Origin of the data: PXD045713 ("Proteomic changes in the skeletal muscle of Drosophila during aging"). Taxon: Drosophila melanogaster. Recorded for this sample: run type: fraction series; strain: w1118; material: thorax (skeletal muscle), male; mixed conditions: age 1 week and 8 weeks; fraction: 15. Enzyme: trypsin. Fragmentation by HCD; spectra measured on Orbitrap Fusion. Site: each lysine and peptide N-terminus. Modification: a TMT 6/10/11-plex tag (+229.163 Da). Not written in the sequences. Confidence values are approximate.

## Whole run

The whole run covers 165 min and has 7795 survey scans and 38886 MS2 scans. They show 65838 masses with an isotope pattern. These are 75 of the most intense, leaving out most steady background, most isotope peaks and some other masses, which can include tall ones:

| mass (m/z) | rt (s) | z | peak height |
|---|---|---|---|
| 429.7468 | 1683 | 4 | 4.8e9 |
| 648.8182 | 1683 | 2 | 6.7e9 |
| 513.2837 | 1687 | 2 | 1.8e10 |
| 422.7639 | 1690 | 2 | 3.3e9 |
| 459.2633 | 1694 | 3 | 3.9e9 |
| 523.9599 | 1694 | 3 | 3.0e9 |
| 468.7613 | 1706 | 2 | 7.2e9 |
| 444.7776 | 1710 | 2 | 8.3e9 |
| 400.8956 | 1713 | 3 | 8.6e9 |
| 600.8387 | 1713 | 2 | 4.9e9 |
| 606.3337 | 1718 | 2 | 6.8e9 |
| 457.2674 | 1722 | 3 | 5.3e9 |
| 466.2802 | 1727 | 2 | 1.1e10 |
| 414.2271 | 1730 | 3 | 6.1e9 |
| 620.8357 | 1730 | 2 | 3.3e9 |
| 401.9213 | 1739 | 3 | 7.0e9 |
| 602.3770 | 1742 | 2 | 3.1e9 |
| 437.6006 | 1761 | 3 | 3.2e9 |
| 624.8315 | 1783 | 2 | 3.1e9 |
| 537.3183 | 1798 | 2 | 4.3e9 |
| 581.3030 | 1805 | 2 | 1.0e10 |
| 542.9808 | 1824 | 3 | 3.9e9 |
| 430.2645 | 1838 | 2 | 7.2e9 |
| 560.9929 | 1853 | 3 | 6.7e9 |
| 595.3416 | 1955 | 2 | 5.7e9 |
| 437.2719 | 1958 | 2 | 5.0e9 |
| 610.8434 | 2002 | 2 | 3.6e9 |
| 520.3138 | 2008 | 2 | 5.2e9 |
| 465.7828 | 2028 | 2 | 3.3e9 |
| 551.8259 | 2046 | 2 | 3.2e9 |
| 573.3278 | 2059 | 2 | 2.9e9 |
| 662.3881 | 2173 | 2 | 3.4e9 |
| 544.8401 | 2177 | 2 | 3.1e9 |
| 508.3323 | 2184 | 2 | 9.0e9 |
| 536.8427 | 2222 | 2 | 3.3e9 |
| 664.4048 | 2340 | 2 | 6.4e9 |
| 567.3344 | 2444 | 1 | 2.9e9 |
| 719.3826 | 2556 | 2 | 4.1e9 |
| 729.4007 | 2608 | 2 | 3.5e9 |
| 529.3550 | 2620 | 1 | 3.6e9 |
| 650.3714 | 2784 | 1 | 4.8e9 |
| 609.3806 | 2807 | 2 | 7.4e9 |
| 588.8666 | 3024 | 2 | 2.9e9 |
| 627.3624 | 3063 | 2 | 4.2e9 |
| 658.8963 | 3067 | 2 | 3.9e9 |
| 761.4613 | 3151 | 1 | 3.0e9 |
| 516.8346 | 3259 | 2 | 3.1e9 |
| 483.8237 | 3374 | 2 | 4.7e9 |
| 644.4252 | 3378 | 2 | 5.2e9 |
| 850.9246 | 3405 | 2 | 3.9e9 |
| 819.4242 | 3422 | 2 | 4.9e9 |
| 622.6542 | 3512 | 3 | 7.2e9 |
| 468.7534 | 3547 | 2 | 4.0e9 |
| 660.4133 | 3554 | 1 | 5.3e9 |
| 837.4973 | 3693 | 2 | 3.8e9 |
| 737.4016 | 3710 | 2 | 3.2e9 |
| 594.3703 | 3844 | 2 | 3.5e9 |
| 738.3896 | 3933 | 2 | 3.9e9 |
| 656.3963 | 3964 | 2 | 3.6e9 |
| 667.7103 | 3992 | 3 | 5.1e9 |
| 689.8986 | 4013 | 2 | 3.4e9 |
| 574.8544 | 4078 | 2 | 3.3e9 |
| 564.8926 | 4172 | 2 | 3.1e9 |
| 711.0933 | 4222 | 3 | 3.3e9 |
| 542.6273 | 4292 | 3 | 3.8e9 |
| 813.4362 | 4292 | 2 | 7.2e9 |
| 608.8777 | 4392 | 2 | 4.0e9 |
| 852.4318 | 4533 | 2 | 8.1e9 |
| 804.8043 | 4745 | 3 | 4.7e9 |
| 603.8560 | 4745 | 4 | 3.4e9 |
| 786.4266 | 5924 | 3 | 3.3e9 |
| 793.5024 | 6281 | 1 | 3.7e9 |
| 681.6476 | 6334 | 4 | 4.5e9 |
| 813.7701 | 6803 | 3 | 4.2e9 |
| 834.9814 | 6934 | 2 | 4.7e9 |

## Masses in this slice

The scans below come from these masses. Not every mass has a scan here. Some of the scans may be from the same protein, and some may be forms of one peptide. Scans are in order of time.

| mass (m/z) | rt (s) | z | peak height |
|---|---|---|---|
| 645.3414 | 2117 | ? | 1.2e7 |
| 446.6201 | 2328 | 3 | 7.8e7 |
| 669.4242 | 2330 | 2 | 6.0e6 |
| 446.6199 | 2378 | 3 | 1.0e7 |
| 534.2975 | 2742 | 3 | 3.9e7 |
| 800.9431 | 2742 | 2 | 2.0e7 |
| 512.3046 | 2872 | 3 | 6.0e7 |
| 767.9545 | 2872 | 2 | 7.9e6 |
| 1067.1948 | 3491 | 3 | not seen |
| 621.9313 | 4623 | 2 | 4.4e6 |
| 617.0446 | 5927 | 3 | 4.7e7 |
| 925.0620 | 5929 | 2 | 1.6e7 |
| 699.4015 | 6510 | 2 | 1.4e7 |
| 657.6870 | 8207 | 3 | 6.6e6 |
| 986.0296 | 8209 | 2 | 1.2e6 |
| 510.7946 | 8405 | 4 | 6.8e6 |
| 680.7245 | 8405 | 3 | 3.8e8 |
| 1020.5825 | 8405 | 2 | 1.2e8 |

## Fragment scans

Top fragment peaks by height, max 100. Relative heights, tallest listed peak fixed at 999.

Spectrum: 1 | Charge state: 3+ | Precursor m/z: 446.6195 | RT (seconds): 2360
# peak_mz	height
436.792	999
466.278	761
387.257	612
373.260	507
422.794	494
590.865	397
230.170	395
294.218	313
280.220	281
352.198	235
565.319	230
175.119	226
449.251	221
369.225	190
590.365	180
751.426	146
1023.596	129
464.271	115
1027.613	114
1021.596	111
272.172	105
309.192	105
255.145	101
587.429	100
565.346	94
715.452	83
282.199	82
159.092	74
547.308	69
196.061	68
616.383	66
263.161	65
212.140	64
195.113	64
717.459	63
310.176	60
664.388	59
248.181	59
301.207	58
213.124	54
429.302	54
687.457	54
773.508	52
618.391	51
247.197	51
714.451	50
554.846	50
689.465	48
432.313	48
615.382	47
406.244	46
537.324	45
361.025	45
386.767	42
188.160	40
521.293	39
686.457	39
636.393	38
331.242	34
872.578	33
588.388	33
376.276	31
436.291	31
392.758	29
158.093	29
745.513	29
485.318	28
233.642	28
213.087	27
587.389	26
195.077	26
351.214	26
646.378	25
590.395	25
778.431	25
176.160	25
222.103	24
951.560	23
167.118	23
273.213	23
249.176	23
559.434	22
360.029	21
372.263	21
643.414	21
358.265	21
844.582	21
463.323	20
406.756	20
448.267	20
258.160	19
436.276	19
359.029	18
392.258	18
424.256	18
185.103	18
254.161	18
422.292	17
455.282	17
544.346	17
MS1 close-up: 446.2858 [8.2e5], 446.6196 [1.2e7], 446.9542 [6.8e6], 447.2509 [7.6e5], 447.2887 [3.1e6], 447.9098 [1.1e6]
Peaks accounted for: 175.119 = y1 +R, 272.172 = y2 +P, 369.225 = y3 +P, 466.278 = y4 +P, 233.642 = y4²⁺, 565.346 = y5 +V, 751.426 = y6 +W, 587.429 = b1 +K, 294.218 = b1²⁺, 773.508 = b2 +W, 387.257 = b2²⁺, 872.578 = b3 +V, 436.792 = b3²⁺, 485.318 = b4²⁺ +P, 158.093 = y1-NH3, 254.161 = y2-H2O, 255.145 = y2-NH3, 351.214 = y3-H2O, 352.198 = y3-NH3, 448.267 = y4-H2O, 449.251 = y4-NH3, 559.434 = a1, 745.513 = a2, 844.582 = a3, 167.118 = PP-CO internal, 195.113 = PP internal, 159.092 = imm. W, 230.170 = cleaved tag
Peptide matches:
1. KWVPPPR	99%

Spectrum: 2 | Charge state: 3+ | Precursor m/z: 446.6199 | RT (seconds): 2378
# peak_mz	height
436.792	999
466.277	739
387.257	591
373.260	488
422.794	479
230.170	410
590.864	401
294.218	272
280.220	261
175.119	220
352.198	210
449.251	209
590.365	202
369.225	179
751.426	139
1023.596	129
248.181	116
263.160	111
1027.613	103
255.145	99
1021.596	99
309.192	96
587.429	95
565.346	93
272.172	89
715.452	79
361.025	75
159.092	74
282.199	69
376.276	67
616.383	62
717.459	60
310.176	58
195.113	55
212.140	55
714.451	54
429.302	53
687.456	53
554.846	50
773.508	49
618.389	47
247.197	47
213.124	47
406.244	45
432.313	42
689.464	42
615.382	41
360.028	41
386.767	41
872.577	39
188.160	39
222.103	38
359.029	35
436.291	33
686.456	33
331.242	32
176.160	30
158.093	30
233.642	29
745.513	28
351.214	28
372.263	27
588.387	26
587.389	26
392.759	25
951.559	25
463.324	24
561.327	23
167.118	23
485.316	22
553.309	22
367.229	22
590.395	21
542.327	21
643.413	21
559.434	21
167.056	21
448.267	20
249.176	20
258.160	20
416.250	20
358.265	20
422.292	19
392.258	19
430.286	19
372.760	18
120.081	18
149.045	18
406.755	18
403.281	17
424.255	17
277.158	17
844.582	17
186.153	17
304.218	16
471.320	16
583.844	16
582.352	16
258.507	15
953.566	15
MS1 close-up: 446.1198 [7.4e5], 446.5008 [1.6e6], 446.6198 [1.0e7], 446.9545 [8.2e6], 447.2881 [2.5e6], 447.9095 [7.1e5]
The same precursor as scan 1 and at about the same time. The peaks in common include scan 1's b4²⁺, y1, y2, y3, y4, y4²⁺, y5 and y6.
Peaks accounted for: 175.119 = y1 +R, 272.172 = y2 +P, 369.225 = y3 +P, 466.277 = y4 +P, 233.642 = y4²⁺, 565.346 = y5 +V, 751.426 = y6 +W, 587.429 = b1 +K, 294.218 = b1²⁺, 773.508 = b2 +W, 387.257 = b2²⁺, 872.577 = b3 +V, 436.792 = b3²⁺, 485.316 = b4²⁺ +P, 158.093 = y1-NH3, 255.145 = y2-NH3, 351.214 = y3-H2O, 352.198 = y3-NH3, 448.267 = y4-H2O, 449.251 = y4-NH3, 559.434 = a1, 745.513 = a2, 844.582 = a3, 167.118 = PP-CO internal, 195.113 = PP internal, 159.092 = imm. W, 230.170 = cleaved tag
Peptide matches:
1. KWVPPPR	99%

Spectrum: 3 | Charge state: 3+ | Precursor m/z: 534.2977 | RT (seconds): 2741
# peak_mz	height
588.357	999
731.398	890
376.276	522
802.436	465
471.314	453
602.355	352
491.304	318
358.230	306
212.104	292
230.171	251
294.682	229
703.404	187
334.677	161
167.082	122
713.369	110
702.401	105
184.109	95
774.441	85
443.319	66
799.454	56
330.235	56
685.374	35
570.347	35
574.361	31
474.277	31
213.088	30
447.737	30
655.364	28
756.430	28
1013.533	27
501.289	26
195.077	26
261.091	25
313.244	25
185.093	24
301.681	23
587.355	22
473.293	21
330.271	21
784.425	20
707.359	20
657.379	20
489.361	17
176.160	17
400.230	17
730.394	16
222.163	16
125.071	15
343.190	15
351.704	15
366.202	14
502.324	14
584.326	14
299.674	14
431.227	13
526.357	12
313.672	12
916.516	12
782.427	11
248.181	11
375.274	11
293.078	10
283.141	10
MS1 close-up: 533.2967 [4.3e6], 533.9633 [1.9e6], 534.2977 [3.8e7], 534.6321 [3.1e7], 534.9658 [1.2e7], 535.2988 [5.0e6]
Peaks accounted for: 376.276 = y1 +K, 491.304 = y2 +D, 588.357 = y3 +P, 294.682 = y3²⁺, 702.401 = y4 +N, 351.704 = y4²⁺, 799.454 = y5 +P, 400.230 = y5²⁺, 358.230 = b1 +Q, 471.314 = b2 +I, 602.355 = b3 +M, 731.398 = b4 +E, 802.436 = b5 +A, 1013.533 = b7 +PN, 473.293 = y2-H2O, 474.277 = y2-NH3, 570.347 = y3-H2O, 685.374 = y4-NH3, 343.190 = y4-NH3²⁺, 782.427 = y5-NH3, 784.425 = b5-H2O, 330.235 = a1, 443.319 = a2, 574.361 = a3, 703.404 = a4, 774.441 = a5, 184.109 = PN-CO internal, 185.093 = PD-CO internal, 212.104 = PN internal, 213.088 = PD internal, 261.091 = ME internal, 283.141 = APN internal, 230.171 = cleaved tag
Peptide matches:
1. QIMEAPNPDK	99%

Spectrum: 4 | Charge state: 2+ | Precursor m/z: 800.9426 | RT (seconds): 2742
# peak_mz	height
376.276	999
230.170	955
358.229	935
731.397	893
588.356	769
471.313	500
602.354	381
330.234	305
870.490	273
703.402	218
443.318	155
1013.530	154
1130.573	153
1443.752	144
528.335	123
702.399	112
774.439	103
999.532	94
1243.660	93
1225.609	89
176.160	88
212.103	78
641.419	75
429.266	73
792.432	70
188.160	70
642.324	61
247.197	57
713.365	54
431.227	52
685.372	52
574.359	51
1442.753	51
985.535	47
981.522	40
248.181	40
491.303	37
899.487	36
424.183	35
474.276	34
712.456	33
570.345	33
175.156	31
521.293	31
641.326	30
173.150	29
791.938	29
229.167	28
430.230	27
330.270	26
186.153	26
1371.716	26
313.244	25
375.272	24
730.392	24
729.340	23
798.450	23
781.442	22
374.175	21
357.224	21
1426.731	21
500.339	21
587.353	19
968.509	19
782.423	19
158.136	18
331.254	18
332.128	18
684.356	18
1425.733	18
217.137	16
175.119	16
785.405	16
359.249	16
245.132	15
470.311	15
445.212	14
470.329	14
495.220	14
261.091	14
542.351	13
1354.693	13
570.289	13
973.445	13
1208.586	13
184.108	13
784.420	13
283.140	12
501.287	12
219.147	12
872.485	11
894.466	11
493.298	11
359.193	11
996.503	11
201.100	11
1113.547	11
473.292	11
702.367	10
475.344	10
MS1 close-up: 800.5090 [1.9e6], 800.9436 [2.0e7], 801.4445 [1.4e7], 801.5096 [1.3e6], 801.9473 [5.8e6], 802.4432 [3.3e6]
Same neutral mass as scan 3, at another charge and at about the same time. Shared peaks include scan 3's b2, b3, b4, b7, y1, y2, y3 and y4.
Peaks accounted for: 376.276 = y1 +K, 491.303 = y2 +D, 588.356 = y3 +P, 702.399 = y4 +N, 870.490 = y6 +AP, 999.532 = y7 +E, 1130.573 = y8 +M, 1243.660 = y9 +I, 358.229 = b1 +Q, 471.313 = b2 +I, 602.354 = b3 +M, 731.397 = b4 +E, 899.487 = b6 +AP, 1013.530 = b7 +N, 1225.609 = b9 +PD, 359.249 = y1-NH3, 473.292 = y2-H2O, 474.276 = y2-NH3, 570.345 = y3-H2O, 685.372 = y4-NH3, 781.442 = y5-H2O, 782.423 = y5-NH3, 981.522 = y7-H2O, 1113.547 = y8-NH3, 784.420 = b5-H2O, 785.405 = b5-NH3, 996.503 = b7-NH3, 1208.586 = b9-NH3, 330.234 = a1, 443.318 = a2, 574.359 = a3, 703.402 = a4, 985.535 = a7, 791.938 = precursor-H2O²⁺, 792.432 = precursor-NH3²⁺, 184.108 = PN-CO internal, 212.103 = PN internal, 217.137 = IM-CO internal, 245.132 = IM internal, 261.091 = ME internal, 283.140 = APN internal, 332.128 = MEA internal, 374.175 = IME internal, 424.183 = PNPD internal, 445.212 = IMEA internal, 230.170 = cleaved tag
Peptide matches:
1. QIMEAPNPDK	99%

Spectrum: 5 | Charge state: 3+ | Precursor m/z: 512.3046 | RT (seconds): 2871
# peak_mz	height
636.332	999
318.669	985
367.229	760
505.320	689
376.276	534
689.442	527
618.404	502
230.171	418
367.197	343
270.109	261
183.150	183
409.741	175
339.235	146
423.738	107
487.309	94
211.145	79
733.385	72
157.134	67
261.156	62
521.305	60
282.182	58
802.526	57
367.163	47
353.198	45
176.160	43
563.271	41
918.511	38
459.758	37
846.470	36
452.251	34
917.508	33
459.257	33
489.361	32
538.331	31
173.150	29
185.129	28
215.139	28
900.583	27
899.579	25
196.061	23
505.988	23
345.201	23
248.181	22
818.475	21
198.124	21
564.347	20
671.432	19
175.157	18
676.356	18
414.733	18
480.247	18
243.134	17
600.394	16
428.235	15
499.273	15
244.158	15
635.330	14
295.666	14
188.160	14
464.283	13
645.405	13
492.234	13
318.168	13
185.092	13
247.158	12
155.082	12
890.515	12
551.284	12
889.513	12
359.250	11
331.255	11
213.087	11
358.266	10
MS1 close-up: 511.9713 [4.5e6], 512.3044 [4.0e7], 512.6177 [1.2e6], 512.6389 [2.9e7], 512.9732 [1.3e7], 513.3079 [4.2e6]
Peaks accounted for: 376.276 = y1 +K, 505.320 = y2 +E, 618.404 = y3 +L, 689.442 = y4 +A, 802.526 = y5 +L, 899.579 = y6 +P, 367.229 = b1 +H, 464.283 = b2 +P, 521.305 = b3 +G, 261.156 = b3²⁺, 636.332 = b4 +D, 318.669 = b4²⁺, 733.385 = b5 +P, 367.197 = b5²⁺, 846.470 = b6 +L, 423.738 = b6²⁺, 917.508 = b7 +A, 459.257 = b7²⁺, 358.266 = y1-H2O, 359.250 = y1-NH3, 487.309 = y2-H2O, 244.158 = y2-H2O²⁺, 600.394 = y3-H2O, 671.432 = y4-H2O, 414.733 = b6-H2O²⁺, 339.235 = a1, 818.475 = a6, 889.513 = a7, 155.082 = PG internal, 157.134 = LA-CO internal, 183.150 = PL-CO internal, 185.092 = DP-CO internal, 185.129 = LA internal, 211.145 = PL internal, 213.087 = DP internal, 215.139 = LE-CO internal, 243.134 = LE internal, 270.109 = PGD internal, 282.182 = PLA internal, 367.163 = PGDP internal, 480.247 = PGDPL internal, 551.284 = PGDPLA internal, 230.171 = cleaved tag, 459.758 = b7²⁺ M+1, 890.515 = a7 M+1, 900.583 = y6 M+1, 918.511 = b7 M+1
Peptide matches:
1. HPGDPLALEK	99%

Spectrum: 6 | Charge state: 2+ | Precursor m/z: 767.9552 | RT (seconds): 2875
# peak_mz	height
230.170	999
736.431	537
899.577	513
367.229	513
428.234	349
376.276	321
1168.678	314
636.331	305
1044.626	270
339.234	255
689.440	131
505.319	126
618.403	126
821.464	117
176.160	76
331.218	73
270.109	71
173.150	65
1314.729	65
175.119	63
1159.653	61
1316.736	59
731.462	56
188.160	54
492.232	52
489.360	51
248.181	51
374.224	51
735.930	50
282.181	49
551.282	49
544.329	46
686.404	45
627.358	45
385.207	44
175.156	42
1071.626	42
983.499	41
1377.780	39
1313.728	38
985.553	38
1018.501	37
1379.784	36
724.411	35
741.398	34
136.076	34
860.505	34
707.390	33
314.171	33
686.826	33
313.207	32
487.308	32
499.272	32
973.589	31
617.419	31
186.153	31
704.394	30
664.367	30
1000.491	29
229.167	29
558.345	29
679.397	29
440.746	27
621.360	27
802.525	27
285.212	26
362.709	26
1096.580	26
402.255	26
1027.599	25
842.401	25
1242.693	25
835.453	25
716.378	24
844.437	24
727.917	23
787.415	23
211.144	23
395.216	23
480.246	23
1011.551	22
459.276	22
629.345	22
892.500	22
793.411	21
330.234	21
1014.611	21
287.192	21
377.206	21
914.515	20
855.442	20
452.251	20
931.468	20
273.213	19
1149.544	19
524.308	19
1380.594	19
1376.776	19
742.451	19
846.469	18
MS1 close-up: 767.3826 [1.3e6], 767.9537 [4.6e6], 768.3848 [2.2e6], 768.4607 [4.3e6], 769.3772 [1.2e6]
The same neutral mass as scan 5, at another charge and at about the same time. The peaks in common include scan 5's b4, b6, y1, y2, y3, y4, y5 and y6.
Peaks accounted for: 376.276 = y1 +K, 505.319 = y2 +E, 618.403 = y3 +L, 689.440 = y4 +A, 802.525 = y5 +L, 899.577 = y6 +P, 1014.611 = y7 +D, 1071.626 = y8 +G, 1168.678 = y9 +P, 367.229 = b1 +H, 636.331 = b4 +PGD, 846.469 = b6 +PL, 487.308 = y2-H2O, 339.234 = a1, 270.109 = PGD internal, 282.181 = PLA internal, 314.171 = ALE internal, 480.246 = PGDPL internal, 524.308 = PLALE internal, 551.282 = PGDPLA internal, 230.170 = cleaved tag
Peptide matches:
1. HPGDPLALEK	99%
Apparently also in the isolation window: M[Oxidation]DALENQLK/2 at m/z 768.43, with 489.360 = y2, 492.232 = b2, 617.419 = y3, 731.462 = y4, 860.505 = y5, 973.589 = y6, 1044.626 = y7, 1159.653 = y8

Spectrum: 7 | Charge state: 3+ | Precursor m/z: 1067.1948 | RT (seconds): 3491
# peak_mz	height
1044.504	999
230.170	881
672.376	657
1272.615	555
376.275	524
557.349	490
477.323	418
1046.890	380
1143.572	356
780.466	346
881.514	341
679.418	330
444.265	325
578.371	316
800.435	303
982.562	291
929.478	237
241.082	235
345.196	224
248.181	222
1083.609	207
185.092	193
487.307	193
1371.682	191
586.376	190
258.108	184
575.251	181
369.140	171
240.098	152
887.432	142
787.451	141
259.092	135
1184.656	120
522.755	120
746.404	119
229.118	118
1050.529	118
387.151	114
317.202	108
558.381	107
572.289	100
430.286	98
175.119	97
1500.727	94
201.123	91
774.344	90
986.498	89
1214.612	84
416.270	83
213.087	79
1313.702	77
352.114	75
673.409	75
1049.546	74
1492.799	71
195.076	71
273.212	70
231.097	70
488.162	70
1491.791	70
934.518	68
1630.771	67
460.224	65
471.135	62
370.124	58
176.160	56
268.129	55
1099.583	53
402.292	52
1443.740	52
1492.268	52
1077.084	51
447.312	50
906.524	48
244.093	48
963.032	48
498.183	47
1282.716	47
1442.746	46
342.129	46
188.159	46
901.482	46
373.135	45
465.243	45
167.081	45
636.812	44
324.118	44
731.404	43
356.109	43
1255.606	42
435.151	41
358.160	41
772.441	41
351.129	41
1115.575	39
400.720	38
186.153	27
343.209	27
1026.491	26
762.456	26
Peaks accounted for: 376.275 = y1 +K, 477.323 = y2 +T, 578.371 = y3 +T, 679.418 = y4 +T, 780.466 = y5 +T, 881.514 = y6 +T, 982.562 = y7 +T, 1083.609 = y8 +T, 1184.656 = y9 +T, 1313.702 = y10 +E, 1442.746 = y11 +E, 345.196 = b1 +D, 444.265 = b2 +V, 557.349 = b3 +I, 672.376 = b4 +D, 800.435 = b5 +Q, 929.478 = b6 +E, 1044.504 = b7 +D, 1143.572 = b8 +V, 1272.615 = b9 +E, 1371.682 = b10 +V, 1500.727 = b11 +E, 762.456 = y5-H2O, 1026.491 = b7-H2O, 317.202 = a1, 416.270 = a2, 772.441 = a5, 901.482 = a6, 1115.575 = a8, 201.123 = ID-CO internal, 213.087 = ET-H2O internal, 229.118 = ID internal, 231.097 = ET internal, 240.098 = QE-H2O internal, 241.082 = EE-H2O internal, 244.093 = DQ internal, 258.108 = QE internal, 259.092 = EE internal, 358.160 = EVE internal, 369.140 = EEQ-H2O internal, 373.135 = DQE internal, 387.151 = EEQ internal, 488.162 = DQED internal, 230.170 = cleaved tag, 1443.740 = y11 M+1
Peptide matches:
1. DVIDQEDVEVEEQEETTTTTTTTK	99%

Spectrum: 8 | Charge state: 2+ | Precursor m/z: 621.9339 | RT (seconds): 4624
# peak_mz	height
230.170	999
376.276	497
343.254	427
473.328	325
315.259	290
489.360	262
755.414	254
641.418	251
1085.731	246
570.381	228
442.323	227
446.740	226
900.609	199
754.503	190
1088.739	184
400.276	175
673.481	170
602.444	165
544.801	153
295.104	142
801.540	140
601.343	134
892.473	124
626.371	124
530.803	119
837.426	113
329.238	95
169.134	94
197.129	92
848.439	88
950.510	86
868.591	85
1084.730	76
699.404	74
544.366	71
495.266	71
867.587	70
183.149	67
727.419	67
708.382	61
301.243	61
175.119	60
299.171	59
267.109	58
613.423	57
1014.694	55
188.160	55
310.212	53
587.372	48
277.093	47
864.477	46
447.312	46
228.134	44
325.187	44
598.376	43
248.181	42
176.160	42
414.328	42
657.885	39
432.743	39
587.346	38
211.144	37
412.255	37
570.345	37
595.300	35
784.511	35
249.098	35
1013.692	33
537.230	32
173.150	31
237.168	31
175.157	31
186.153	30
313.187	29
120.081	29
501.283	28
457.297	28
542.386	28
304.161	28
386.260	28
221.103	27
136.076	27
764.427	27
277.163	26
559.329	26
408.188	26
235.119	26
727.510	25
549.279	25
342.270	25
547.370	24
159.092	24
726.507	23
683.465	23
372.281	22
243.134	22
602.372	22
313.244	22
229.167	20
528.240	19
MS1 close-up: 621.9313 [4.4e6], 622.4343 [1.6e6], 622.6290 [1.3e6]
Peaks accounted for: 376.276 = y1 +K, 489.360 = y2 +L, 602.444 = y3 +L, 673.481 = y4 +A, 801.540 = y5 +Q, 900.609 = y6 +V, 343.254 = b1 +L, 442.323 = b2 +V, 570.381 = b3 +Q, 641.418 = b4 +A, 754.503 = b5 +L, 867.587 = b6 +L, 784.511 = y5-NH3, 315.259 = a1, 414.328 = a2, 542.386 = a3, 726.507 = a5, 613.423 = precursor-NH3²⁺, 299.171 = VQA internal, 313.187 = QAL internal, 412.255 = VQAL internal, 230.170 = cleaved tag
Peptide matches:
1. LVQALLK	65%
2. IVQAIIK	35%
Leucine and isoleucine cannot be told apart here.

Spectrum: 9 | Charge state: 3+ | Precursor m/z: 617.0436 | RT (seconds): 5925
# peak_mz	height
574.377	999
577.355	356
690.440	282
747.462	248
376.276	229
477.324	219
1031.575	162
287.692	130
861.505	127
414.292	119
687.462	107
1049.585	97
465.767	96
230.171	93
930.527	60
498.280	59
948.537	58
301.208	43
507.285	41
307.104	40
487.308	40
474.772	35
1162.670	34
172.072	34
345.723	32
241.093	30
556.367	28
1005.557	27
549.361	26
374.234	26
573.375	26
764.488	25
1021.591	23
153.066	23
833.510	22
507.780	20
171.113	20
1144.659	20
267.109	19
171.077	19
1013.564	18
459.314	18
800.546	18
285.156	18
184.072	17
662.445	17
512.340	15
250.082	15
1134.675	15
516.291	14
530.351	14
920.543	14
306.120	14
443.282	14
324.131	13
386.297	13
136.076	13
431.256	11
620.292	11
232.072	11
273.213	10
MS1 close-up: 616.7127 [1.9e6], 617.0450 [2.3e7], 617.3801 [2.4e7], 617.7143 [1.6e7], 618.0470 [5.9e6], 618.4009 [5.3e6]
Peaks accounted for: 376.276 = y1 +K, 477.324 = y2 +T, 574.377 = y3 +P, 287.692 = y3²⁺, 687.462 = y4 +I, 800.546 = y5 +L, 301.208 = b1 +A, 414.292 = b2 +L, 577.355 = b3 +Y, 690.440 = b4 +L, 747.462 = b5 +G, 861.505 = b6 +N, 948.537 = b7 +S, 1049.585 = b8 +T, 1162.670 = b9 +L, 459.314 = y2-H2O, 556.367 = y3-H2O, 930.527 = b7-H2O, 1031.575 = b8-H2O, 1144.659 = b9-H2O, 273.213 = a1, 386.297 = a2, 549.361 = a3, 662.445 = a4, 833.510 = a6, 920.543 = a7, 1021.591 = a8, 1134.675 = a9, 171.113 = LG internal, 172.072 = GN internal, 285.156 = LGN internal, 136.076 = imm. Y, 230.171 = cleaved tag
Peptide matches:
1. ALYLGNSTLIPTK	99%

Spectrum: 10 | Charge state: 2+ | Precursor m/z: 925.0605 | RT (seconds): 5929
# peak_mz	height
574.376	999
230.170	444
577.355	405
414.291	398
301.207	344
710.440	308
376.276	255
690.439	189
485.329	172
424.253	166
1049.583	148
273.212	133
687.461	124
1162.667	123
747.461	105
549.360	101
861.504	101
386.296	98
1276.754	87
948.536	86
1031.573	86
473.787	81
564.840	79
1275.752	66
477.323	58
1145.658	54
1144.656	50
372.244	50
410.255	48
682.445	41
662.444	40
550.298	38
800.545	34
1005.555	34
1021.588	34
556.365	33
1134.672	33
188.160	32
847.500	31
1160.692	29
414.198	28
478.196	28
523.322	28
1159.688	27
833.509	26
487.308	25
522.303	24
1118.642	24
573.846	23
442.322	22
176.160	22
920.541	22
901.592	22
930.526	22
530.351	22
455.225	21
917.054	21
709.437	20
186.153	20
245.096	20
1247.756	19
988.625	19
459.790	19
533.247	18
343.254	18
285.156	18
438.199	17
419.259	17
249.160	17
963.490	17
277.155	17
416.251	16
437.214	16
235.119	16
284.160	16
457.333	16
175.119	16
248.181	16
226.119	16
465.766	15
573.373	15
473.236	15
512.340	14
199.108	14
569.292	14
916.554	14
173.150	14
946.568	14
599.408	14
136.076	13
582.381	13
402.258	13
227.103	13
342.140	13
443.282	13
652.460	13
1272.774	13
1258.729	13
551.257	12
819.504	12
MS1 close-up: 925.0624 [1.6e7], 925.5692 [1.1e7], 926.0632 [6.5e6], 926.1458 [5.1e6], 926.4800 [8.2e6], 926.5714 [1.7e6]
Same neutral mass as scan 9, in a different charge state and at about the same time. Shared peaks include scan 9's b7, b8, b9, y1, y2, y3, y4 and y5.
Peaks accounted for: 376.276 = y1 +K, 477.323 = y2 +T, 574.376 = y3 +P, 687.461 = y4 +I, 800.545 = y5 +L, 901.592 = y6 +T, 988.625 = y7 +S, 1159.688 = y9 +GN, 1272.774 = y10 +L, 301.207 = b1 +A, 414.291 = b2 +L, 577.355 = b3 +Y, 690.439 = b4 +L, 747.461 = b5 +G, 861.504 = b6 +N, 948.536 = b7 +S, 1049.583 = b8 +T, 1162.667 = b9 +L, 1275.752 = b10 +I, 556.365 = y3-H2O, 930.526 = b7-H2O, 1031.573 = b8-H2O, 1144.656 = b9-H2O, 1258.729 = b10-NH3, 273.212 = a1, 386.296 = a2, 549.360 = a3, 662.444 = a4, 833.509 = a6, 920.541 = a7, 1021.588 = a8, 1134.672 = a9, 1247.756 = a10, 916.554 = precursor-NH3²⁺, 199.108 = PT internal, 249.160 = LY-CO internal, 277.155 = LY internal, 285.156 = LGN internal, 136.076 = imm. Y, 230.170 = cleaved tag, 917.054 = precursor-NH3²⁺ M+1, 1145.658 = b9-H2O M+1, 1160.692 = y9 M+1, 1276.754 = b10 M+1
Peptide matches:
1. ALYLGNSTLIPTK	99%

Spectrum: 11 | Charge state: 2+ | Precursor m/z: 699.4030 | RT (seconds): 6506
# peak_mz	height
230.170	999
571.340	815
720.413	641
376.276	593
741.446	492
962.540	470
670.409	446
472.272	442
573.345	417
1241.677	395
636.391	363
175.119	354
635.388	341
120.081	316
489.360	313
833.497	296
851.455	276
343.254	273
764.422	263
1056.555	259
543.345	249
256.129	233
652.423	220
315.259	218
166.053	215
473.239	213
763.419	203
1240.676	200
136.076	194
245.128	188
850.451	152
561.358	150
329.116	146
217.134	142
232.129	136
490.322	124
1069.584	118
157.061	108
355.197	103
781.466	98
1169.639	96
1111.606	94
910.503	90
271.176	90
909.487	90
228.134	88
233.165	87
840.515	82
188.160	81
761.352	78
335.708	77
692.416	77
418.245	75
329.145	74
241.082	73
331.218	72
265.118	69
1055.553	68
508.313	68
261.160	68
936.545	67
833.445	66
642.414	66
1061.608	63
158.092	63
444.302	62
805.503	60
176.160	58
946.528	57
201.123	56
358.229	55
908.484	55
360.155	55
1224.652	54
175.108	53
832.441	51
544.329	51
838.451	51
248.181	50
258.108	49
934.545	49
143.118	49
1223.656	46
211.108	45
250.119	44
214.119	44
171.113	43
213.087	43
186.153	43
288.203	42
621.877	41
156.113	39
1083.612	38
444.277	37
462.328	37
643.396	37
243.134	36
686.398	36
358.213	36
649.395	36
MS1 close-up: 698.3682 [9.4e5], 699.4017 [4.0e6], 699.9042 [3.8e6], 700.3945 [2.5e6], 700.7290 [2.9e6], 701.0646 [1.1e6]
Peaks accounted for: 175.119 = y1 +R, 288.203 = y2 +L, 635.388 = y5 +SLF, 908.484 = y8 +ASD, 1055.553 = y9 +F, 343.254 = b1 +L, 490.322 = b2 +F, 561.358 = b3 +A, 763.419 = b5 +SD, 850.451 = b6 +S, 158.092 = y1-NH3, 271.176 = y2-NH3, 418.245 = y3-NH3, 543.345 = b3-H2O, 832.441 = b6-H2O, 315.259 = a1, 462.328 = a2, 120.081 = imm. F, 230.170 = cleaved tag
Peptide matches:
1. LFASDSLFLR	99%
Apparently also in the isolation window: TLEFIEVQEEYIK/3 at m/z 700.40, with 376.276 = y1, 444.302 = b2, 489.360 = y2, 573.345 = b3, 652.423 = y3, 720.413 = b4, 781.466 = y4, 833.497 = b5, 910.503 = y5, 962.540 = b6, 1061.608 = b7

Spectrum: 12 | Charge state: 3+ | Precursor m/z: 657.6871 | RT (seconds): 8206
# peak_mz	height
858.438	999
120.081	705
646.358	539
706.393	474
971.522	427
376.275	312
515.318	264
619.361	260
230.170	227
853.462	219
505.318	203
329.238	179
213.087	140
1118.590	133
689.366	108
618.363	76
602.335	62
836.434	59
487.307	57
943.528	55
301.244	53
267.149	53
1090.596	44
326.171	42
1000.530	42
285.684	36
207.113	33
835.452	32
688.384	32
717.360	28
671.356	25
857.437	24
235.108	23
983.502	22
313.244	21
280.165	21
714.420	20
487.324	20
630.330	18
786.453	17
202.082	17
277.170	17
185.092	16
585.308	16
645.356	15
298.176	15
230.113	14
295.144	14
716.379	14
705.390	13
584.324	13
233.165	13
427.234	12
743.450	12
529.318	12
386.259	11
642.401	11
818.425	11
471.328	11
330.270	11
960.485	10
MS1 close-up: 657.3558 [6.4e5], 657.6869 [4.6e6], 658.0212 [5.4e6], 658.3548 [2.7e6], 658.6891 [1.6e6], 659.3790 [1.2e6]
Peaks accounted for: 376.275 = y1 +K, 505.318 = y2 +E, 619.361 = y3 +N, 706.393 = y4 +S, 853.462 = y5 +F, 427.234 = y5²⁺, 1000.530 = y6 +F, 329.238 = b1 +V, 515.318 = b2 +W, 646.358 = b3 +M, 858.438 = b5 +PD, 971.522 = b6 +L, 1118.590 = b7 +F, 487.307 = y2-H2O, 602.335 = y3-NH3, 688.384 = y4-H2O, 689.366 = y4-NH3, 835.452 = y5-H2O, 836.434 = y5-NH3, 983.502 = y6-NH3, 301.244 = a1, 487.324 = a2, 618.363 = a3, 943.528 = a6, 1090.596 = a7, 185.092 = PD-CO internal, 202.082 = SN internal, 207.113 = FS-CO internal, 213.087 = PD internal, 235.108 = FS internal, 267.149 = FF-CO internal, 295.144 = FF internal, 326.171 = PDL internal, 120.081 = imm. F, 230.170 = cleaved tag
Peptide matches:
1. VWMPDLFFSNEK	99%

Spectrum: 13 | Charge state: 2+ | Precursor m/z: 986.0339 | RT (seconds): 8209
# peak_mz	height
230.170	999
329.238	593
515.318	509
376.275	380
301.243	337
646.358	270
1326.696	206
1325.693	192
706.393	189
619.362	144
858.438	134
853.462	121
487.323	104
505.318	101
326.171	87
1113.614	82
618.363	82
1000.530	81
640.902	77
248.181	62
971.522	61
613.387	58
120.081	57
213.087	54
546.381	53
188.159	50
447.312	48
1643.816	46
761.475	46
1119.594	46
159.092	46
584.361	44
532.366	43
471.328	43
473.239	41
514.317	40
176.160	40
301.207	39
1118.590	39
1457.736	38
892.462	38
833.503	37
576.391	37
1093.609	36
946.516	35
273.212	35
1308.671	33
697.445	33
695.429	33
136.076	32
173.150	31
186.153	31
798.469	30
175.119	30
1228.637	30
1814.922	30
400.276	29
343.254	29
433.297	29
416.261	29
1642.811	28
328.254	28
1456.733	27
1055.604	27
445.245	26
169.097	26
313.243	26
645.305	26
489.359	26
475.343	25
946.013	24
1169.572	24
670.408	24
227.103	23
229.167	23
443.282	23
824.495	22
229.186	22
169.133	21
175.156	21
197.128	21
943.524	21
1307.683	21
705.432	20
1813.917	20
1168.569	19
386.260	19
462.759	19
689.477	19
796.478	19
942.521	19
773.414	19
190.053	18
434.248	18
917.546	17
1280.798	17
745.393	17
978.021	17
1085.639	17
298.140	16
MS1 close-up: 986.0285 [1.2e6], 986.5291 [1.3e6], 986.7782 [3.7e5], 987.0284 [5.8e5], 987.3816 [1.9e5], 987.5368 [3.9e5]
Same neutral mass as scan 12, in a different charge state and at about the same time. The peaks in common include scan 12's b6, b7, y1, y2, y3, y4, y5 and y6.
Peaks accounted for: 376.275 = y1 +K, 505.318 = y2 +E, 619.362 = y3 +N, 706.393 = y4 +S, 853.462 = y5 +F, 1000.530 = y6 +F, 1113.614 = y7 +L, 1228.637 = y8 +D, 1325.693 = y9 +P, 1456.733 = y10 +M, 1642.811 = y11 +W, 329.238 = b1 +V, 515.318 = b2 +W, 646.358 = b3 +M, 858.438 = b5 +PD, 971.522 = b6 +L, 1118.590 = b7 +F, 1307.683 = y9-H2O, 1308.671 = y9-NH3, 301.243 = a1, 487.323 = a2, 618.363 = a3, 943.524 = a6, 213.087 = PD internal, 326.171 = PDL internal, 473.239 = PDLF internal, 120.081 = imm. F, 159.092 = imm. W, 230.170 = cleaved tag, 1119.594 = b7 M+1, 1326.696 = y9 M+1, 1457.736 = y10 M+1, 1643.816 = y11 M+1
Peptide matches:
1. VWMPDLFFSNEK	90%

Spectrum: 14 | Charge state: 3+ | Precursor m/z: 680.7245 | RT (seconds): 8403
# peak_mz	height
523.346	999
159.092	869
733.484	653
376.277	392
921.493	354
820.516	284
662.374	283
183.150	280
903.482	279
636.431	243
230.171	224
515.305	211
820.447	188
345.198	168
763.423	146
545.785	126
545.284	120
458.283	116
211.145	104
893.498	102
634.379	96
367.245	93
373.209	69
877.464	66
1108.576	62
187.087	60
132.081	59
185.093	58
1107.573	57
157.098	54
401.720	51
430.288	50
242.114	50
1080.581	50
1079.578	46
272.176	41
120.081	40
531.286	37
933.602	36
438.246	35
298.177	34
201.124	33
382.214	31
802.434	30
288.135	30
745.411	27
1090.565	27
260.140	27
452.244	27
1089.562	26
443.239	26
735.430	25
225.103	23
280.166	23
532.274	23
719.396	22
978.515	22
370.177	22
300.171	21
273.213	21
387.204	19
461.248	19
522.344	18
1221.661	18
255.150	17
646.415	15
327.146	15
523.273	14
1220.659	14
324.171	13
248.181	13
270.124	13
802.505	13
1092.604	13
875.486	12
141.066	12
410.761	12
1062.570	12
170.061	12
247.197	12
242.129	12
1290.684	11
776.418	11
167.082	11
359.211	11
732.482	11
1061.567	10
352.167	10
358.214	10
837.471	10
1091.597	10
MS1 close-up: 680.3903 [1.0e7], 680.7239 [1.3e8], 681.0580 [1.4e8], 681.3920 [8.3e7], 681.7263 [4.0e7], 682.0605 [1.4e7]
Peaks accounted for: 376.277 = y1 +K, 523.346 = y2 +F, 636.431 = y3 +I, 733.484 = y4 +P, 367.245 = y4²⁺, 820.516 = y5 +S, 410.761 = y5²⁺, 933.602 = y6 +L, 345.198 = b1 +D, 458.283 = b2 +I, 515.305 = b3 +G, 662.374 = b4 +F, 763.423 = b5 +T, 820.447 = b6 +G, 921.493 = b7 +T, 1107.573 = b8 +W, 1220.659 = b9 +L, 802.505 = y5-H2O, 745.411 = b5-H2O, 802.434 = b6-H2O, 903.482 = b7-H2O, 1089.562 = b8-H2O, 430.288 = a2, 634.379 = a4, 735.430 = a5, 893.498 = a7, 1079.578 = a8, 157.098 = SP-CO internal, 167.082 = SP-H2O internal, 183.150 = PI-CO internal, 185.093 = SP internal, 201.124 = LS internal, 211.145 = PI internal, 260.140 = TW-CO internal, 270.124 = TW-H2O internal, 272.176 = WL-CO internal, 280.166 = LSP-H2O internal, 288.135 = TW internal, 298.177 = LSP internal, 300.171 = WL internal, 358.214 = PIF internal, 387.204 = WLS internal, 120.081 = imm. F, 159.092 = imm. W, 230.171 = cleaved tag, 1080.581 = a8 M+1, 1090.565 = b8-H2O M+1, 1108.576 = b8 M+1, 1221.661 = b9 M+1
Peptide matches:
1. DIGFTGTWLSPIFK	99%

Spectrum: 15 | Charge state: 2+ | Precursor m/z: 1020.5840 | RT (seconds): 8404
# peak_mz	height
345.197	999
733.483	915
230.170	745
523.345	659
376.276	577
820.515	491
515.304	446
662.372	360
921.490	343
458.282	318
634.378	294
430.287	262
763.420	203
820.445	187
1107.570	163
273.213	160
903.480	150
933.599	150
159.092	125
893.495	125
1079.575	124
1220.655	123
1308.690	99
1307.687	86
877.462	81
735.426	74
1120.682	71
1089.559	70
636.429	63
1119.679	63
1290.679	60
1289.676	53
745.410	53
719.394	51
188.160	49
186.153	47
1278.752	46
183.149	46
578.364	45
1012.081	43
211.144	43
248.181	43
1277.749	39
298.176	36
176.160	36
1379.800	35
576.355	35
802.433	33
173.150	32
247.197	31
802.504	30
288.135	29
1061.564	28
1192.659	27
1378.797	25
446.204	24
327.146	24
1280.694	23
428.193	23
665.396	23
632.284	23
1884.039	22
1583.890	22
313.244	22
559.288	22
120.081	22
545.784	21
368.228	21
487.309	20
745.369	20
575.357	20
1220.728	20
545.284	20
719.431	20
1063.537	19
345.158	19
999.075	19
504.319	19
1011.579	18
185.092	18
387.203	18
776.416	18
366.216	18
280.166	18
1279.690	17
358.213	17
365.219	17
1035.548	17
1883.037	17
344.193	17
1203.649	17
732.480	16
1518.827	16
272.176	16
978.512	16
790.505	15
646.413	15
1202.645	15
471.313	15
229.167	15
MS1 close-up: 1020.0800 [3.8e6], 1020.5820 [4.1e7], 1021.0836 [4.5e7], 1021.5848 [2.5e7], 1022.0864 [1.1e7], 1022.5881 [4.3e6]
The same neutral mass as scan 14, at another charge and at about the same time. Shared peaks include scan 14's b8, b9, y1, y2, y3, y4, y5 and y6.
Peaks accounted for: 376.276 = y1 +K, 523.345 = y2 +F, 636.429 = y3 +I, 733.483 = y4 +P, 820.515 = y5 +S, 933.599 = y6 +L, 1119.679 = y7 +W, 1220.728 = y8 +T, 1277.749 = y9 +G, 1378.797 = y10 +T, 345.197 = b1 +D, 458.282 = b2 +I, 515.304 = b3 +G, 662.372 = b4 +F, 763.420 = b5 +T, 820.445 = b6 +G, 921.490 = b7 +T, 1107.570 = b8 +W, 1220.655 = b9 +L, 1307.687 = b10 +S, 802.504 = y5-H2O, 745.410 = b5-H2O, 802.433 = b6-H2O, 903.480 = b7-H2O, 1089.559 = b8-H2O, 1202.645 = b9-H2O, 1289.676 = b10-H2O, 430.287 = a2, 487.309 = a3, 634.378 = a4, 735.426 = a5, 893.495 = a7, 1079.575 = a8, 1192.659 = a9, 1279.690 = a10, 1011.579 = precursor-H2O²⁺, 183.149 = PI-CO internal, 185.092 = SP internal, 211.144 = PI internal, 280.166 = LSP-H2O internal, 288.135 = TW internal, 298.176 = LSP internal, 327.146 = GTW-H2O internal, 345.158 = GTW internal, 358.213 = PIF internal, 387.203 = WLS internal, 446.204 = TGTW internal, 120.081 = imm. F, 159.092 = imm. W, 230.170 = cleaved tag, 1012.081 = precursor-H2O²⁺ M+1, 1120.682 = y7 M+1, 1203.649 = b9-H2O M+1, 1278.752 = y9 M+1, 1280.694 = a10 M+1, 1290.679 = b10-H2O M+1, 1308.690 = b10 M+1, 1379.800 = y10 M+1
Peptide matches:
1. DIGFTGTWLSPIFK	99%

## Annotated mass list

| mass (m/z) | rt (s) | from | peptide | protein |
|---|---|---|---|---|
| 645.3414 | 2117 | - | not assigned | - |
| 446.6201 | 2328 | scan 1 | KWVPPPR | tmod |
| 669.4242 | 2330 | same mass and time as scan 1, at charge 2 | KWVPPPR | tmod |
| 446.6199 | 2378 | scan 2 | KWVPPPR | tmod |
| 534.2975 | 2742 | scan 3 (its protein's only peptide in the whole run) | QIMEAPNPDK | Coq7 (rests on one peptide) |
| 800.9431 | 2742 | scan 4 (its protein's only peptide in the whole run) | QIMEAPNPDK | Coq7 (rests on one peptide) |
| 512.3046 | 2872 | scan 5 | HPGDPLALEK | GluClalpha |
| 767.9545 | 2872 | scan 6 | HPGDPLALEK | GluClalpha |
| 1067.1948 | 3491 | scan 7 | DVIDQEDVEVEEQEETTTTTTTTK | tmod |
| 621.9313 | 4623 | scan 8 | LVQALLK (I or L uncertain) | tmod |
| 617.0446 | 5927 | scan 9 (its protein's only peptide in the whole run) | ALYLGNSTLIPTK | LD37516p (Q9VC06) (rests on one peptide) |
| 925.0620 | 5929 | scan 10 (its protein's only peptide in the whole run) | ALYLGNSTLIPTK | LD37516p (Q9VC06) (rests on one peptide) |
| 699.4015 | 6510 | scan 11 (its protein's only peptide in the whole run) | LFASDSLFLR | red (rests on one peptide) |
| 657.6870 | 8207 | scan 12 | VWMPDLFFSNEK | GluClalpha |
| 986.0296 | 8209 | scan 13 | VWMPDLFFSNEK | GluClalpha |
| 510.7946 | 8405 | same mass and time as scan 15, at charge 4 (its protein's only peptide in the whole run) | DIGFTGTWLSPIFK | Mal-A1 (rests on one peptide) |
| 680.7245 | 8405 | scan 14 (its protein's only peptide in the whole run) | DIGFTGTWLSPIFK | Mal-A1 (rests on one peptide) |
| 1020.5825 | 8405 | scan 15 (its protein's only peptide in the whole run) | DIGFTGTWLSPIFK | Mal-A1 (rests on one peptide) |

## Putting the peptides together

- Scans 1, 2, 7 and 8: 3 peptides of LP15256p (tmod, C7LAH8). These scans cover residues 9-32, 151-157 and 332-338 of its 424 residues.
- Scans 5, 6, 12 and 13: 2 peptides of Glutamate-gated chloride channel (GluClalpha, Q94900). These scans cover residues 118-129 and 381-390 of its 456 residues.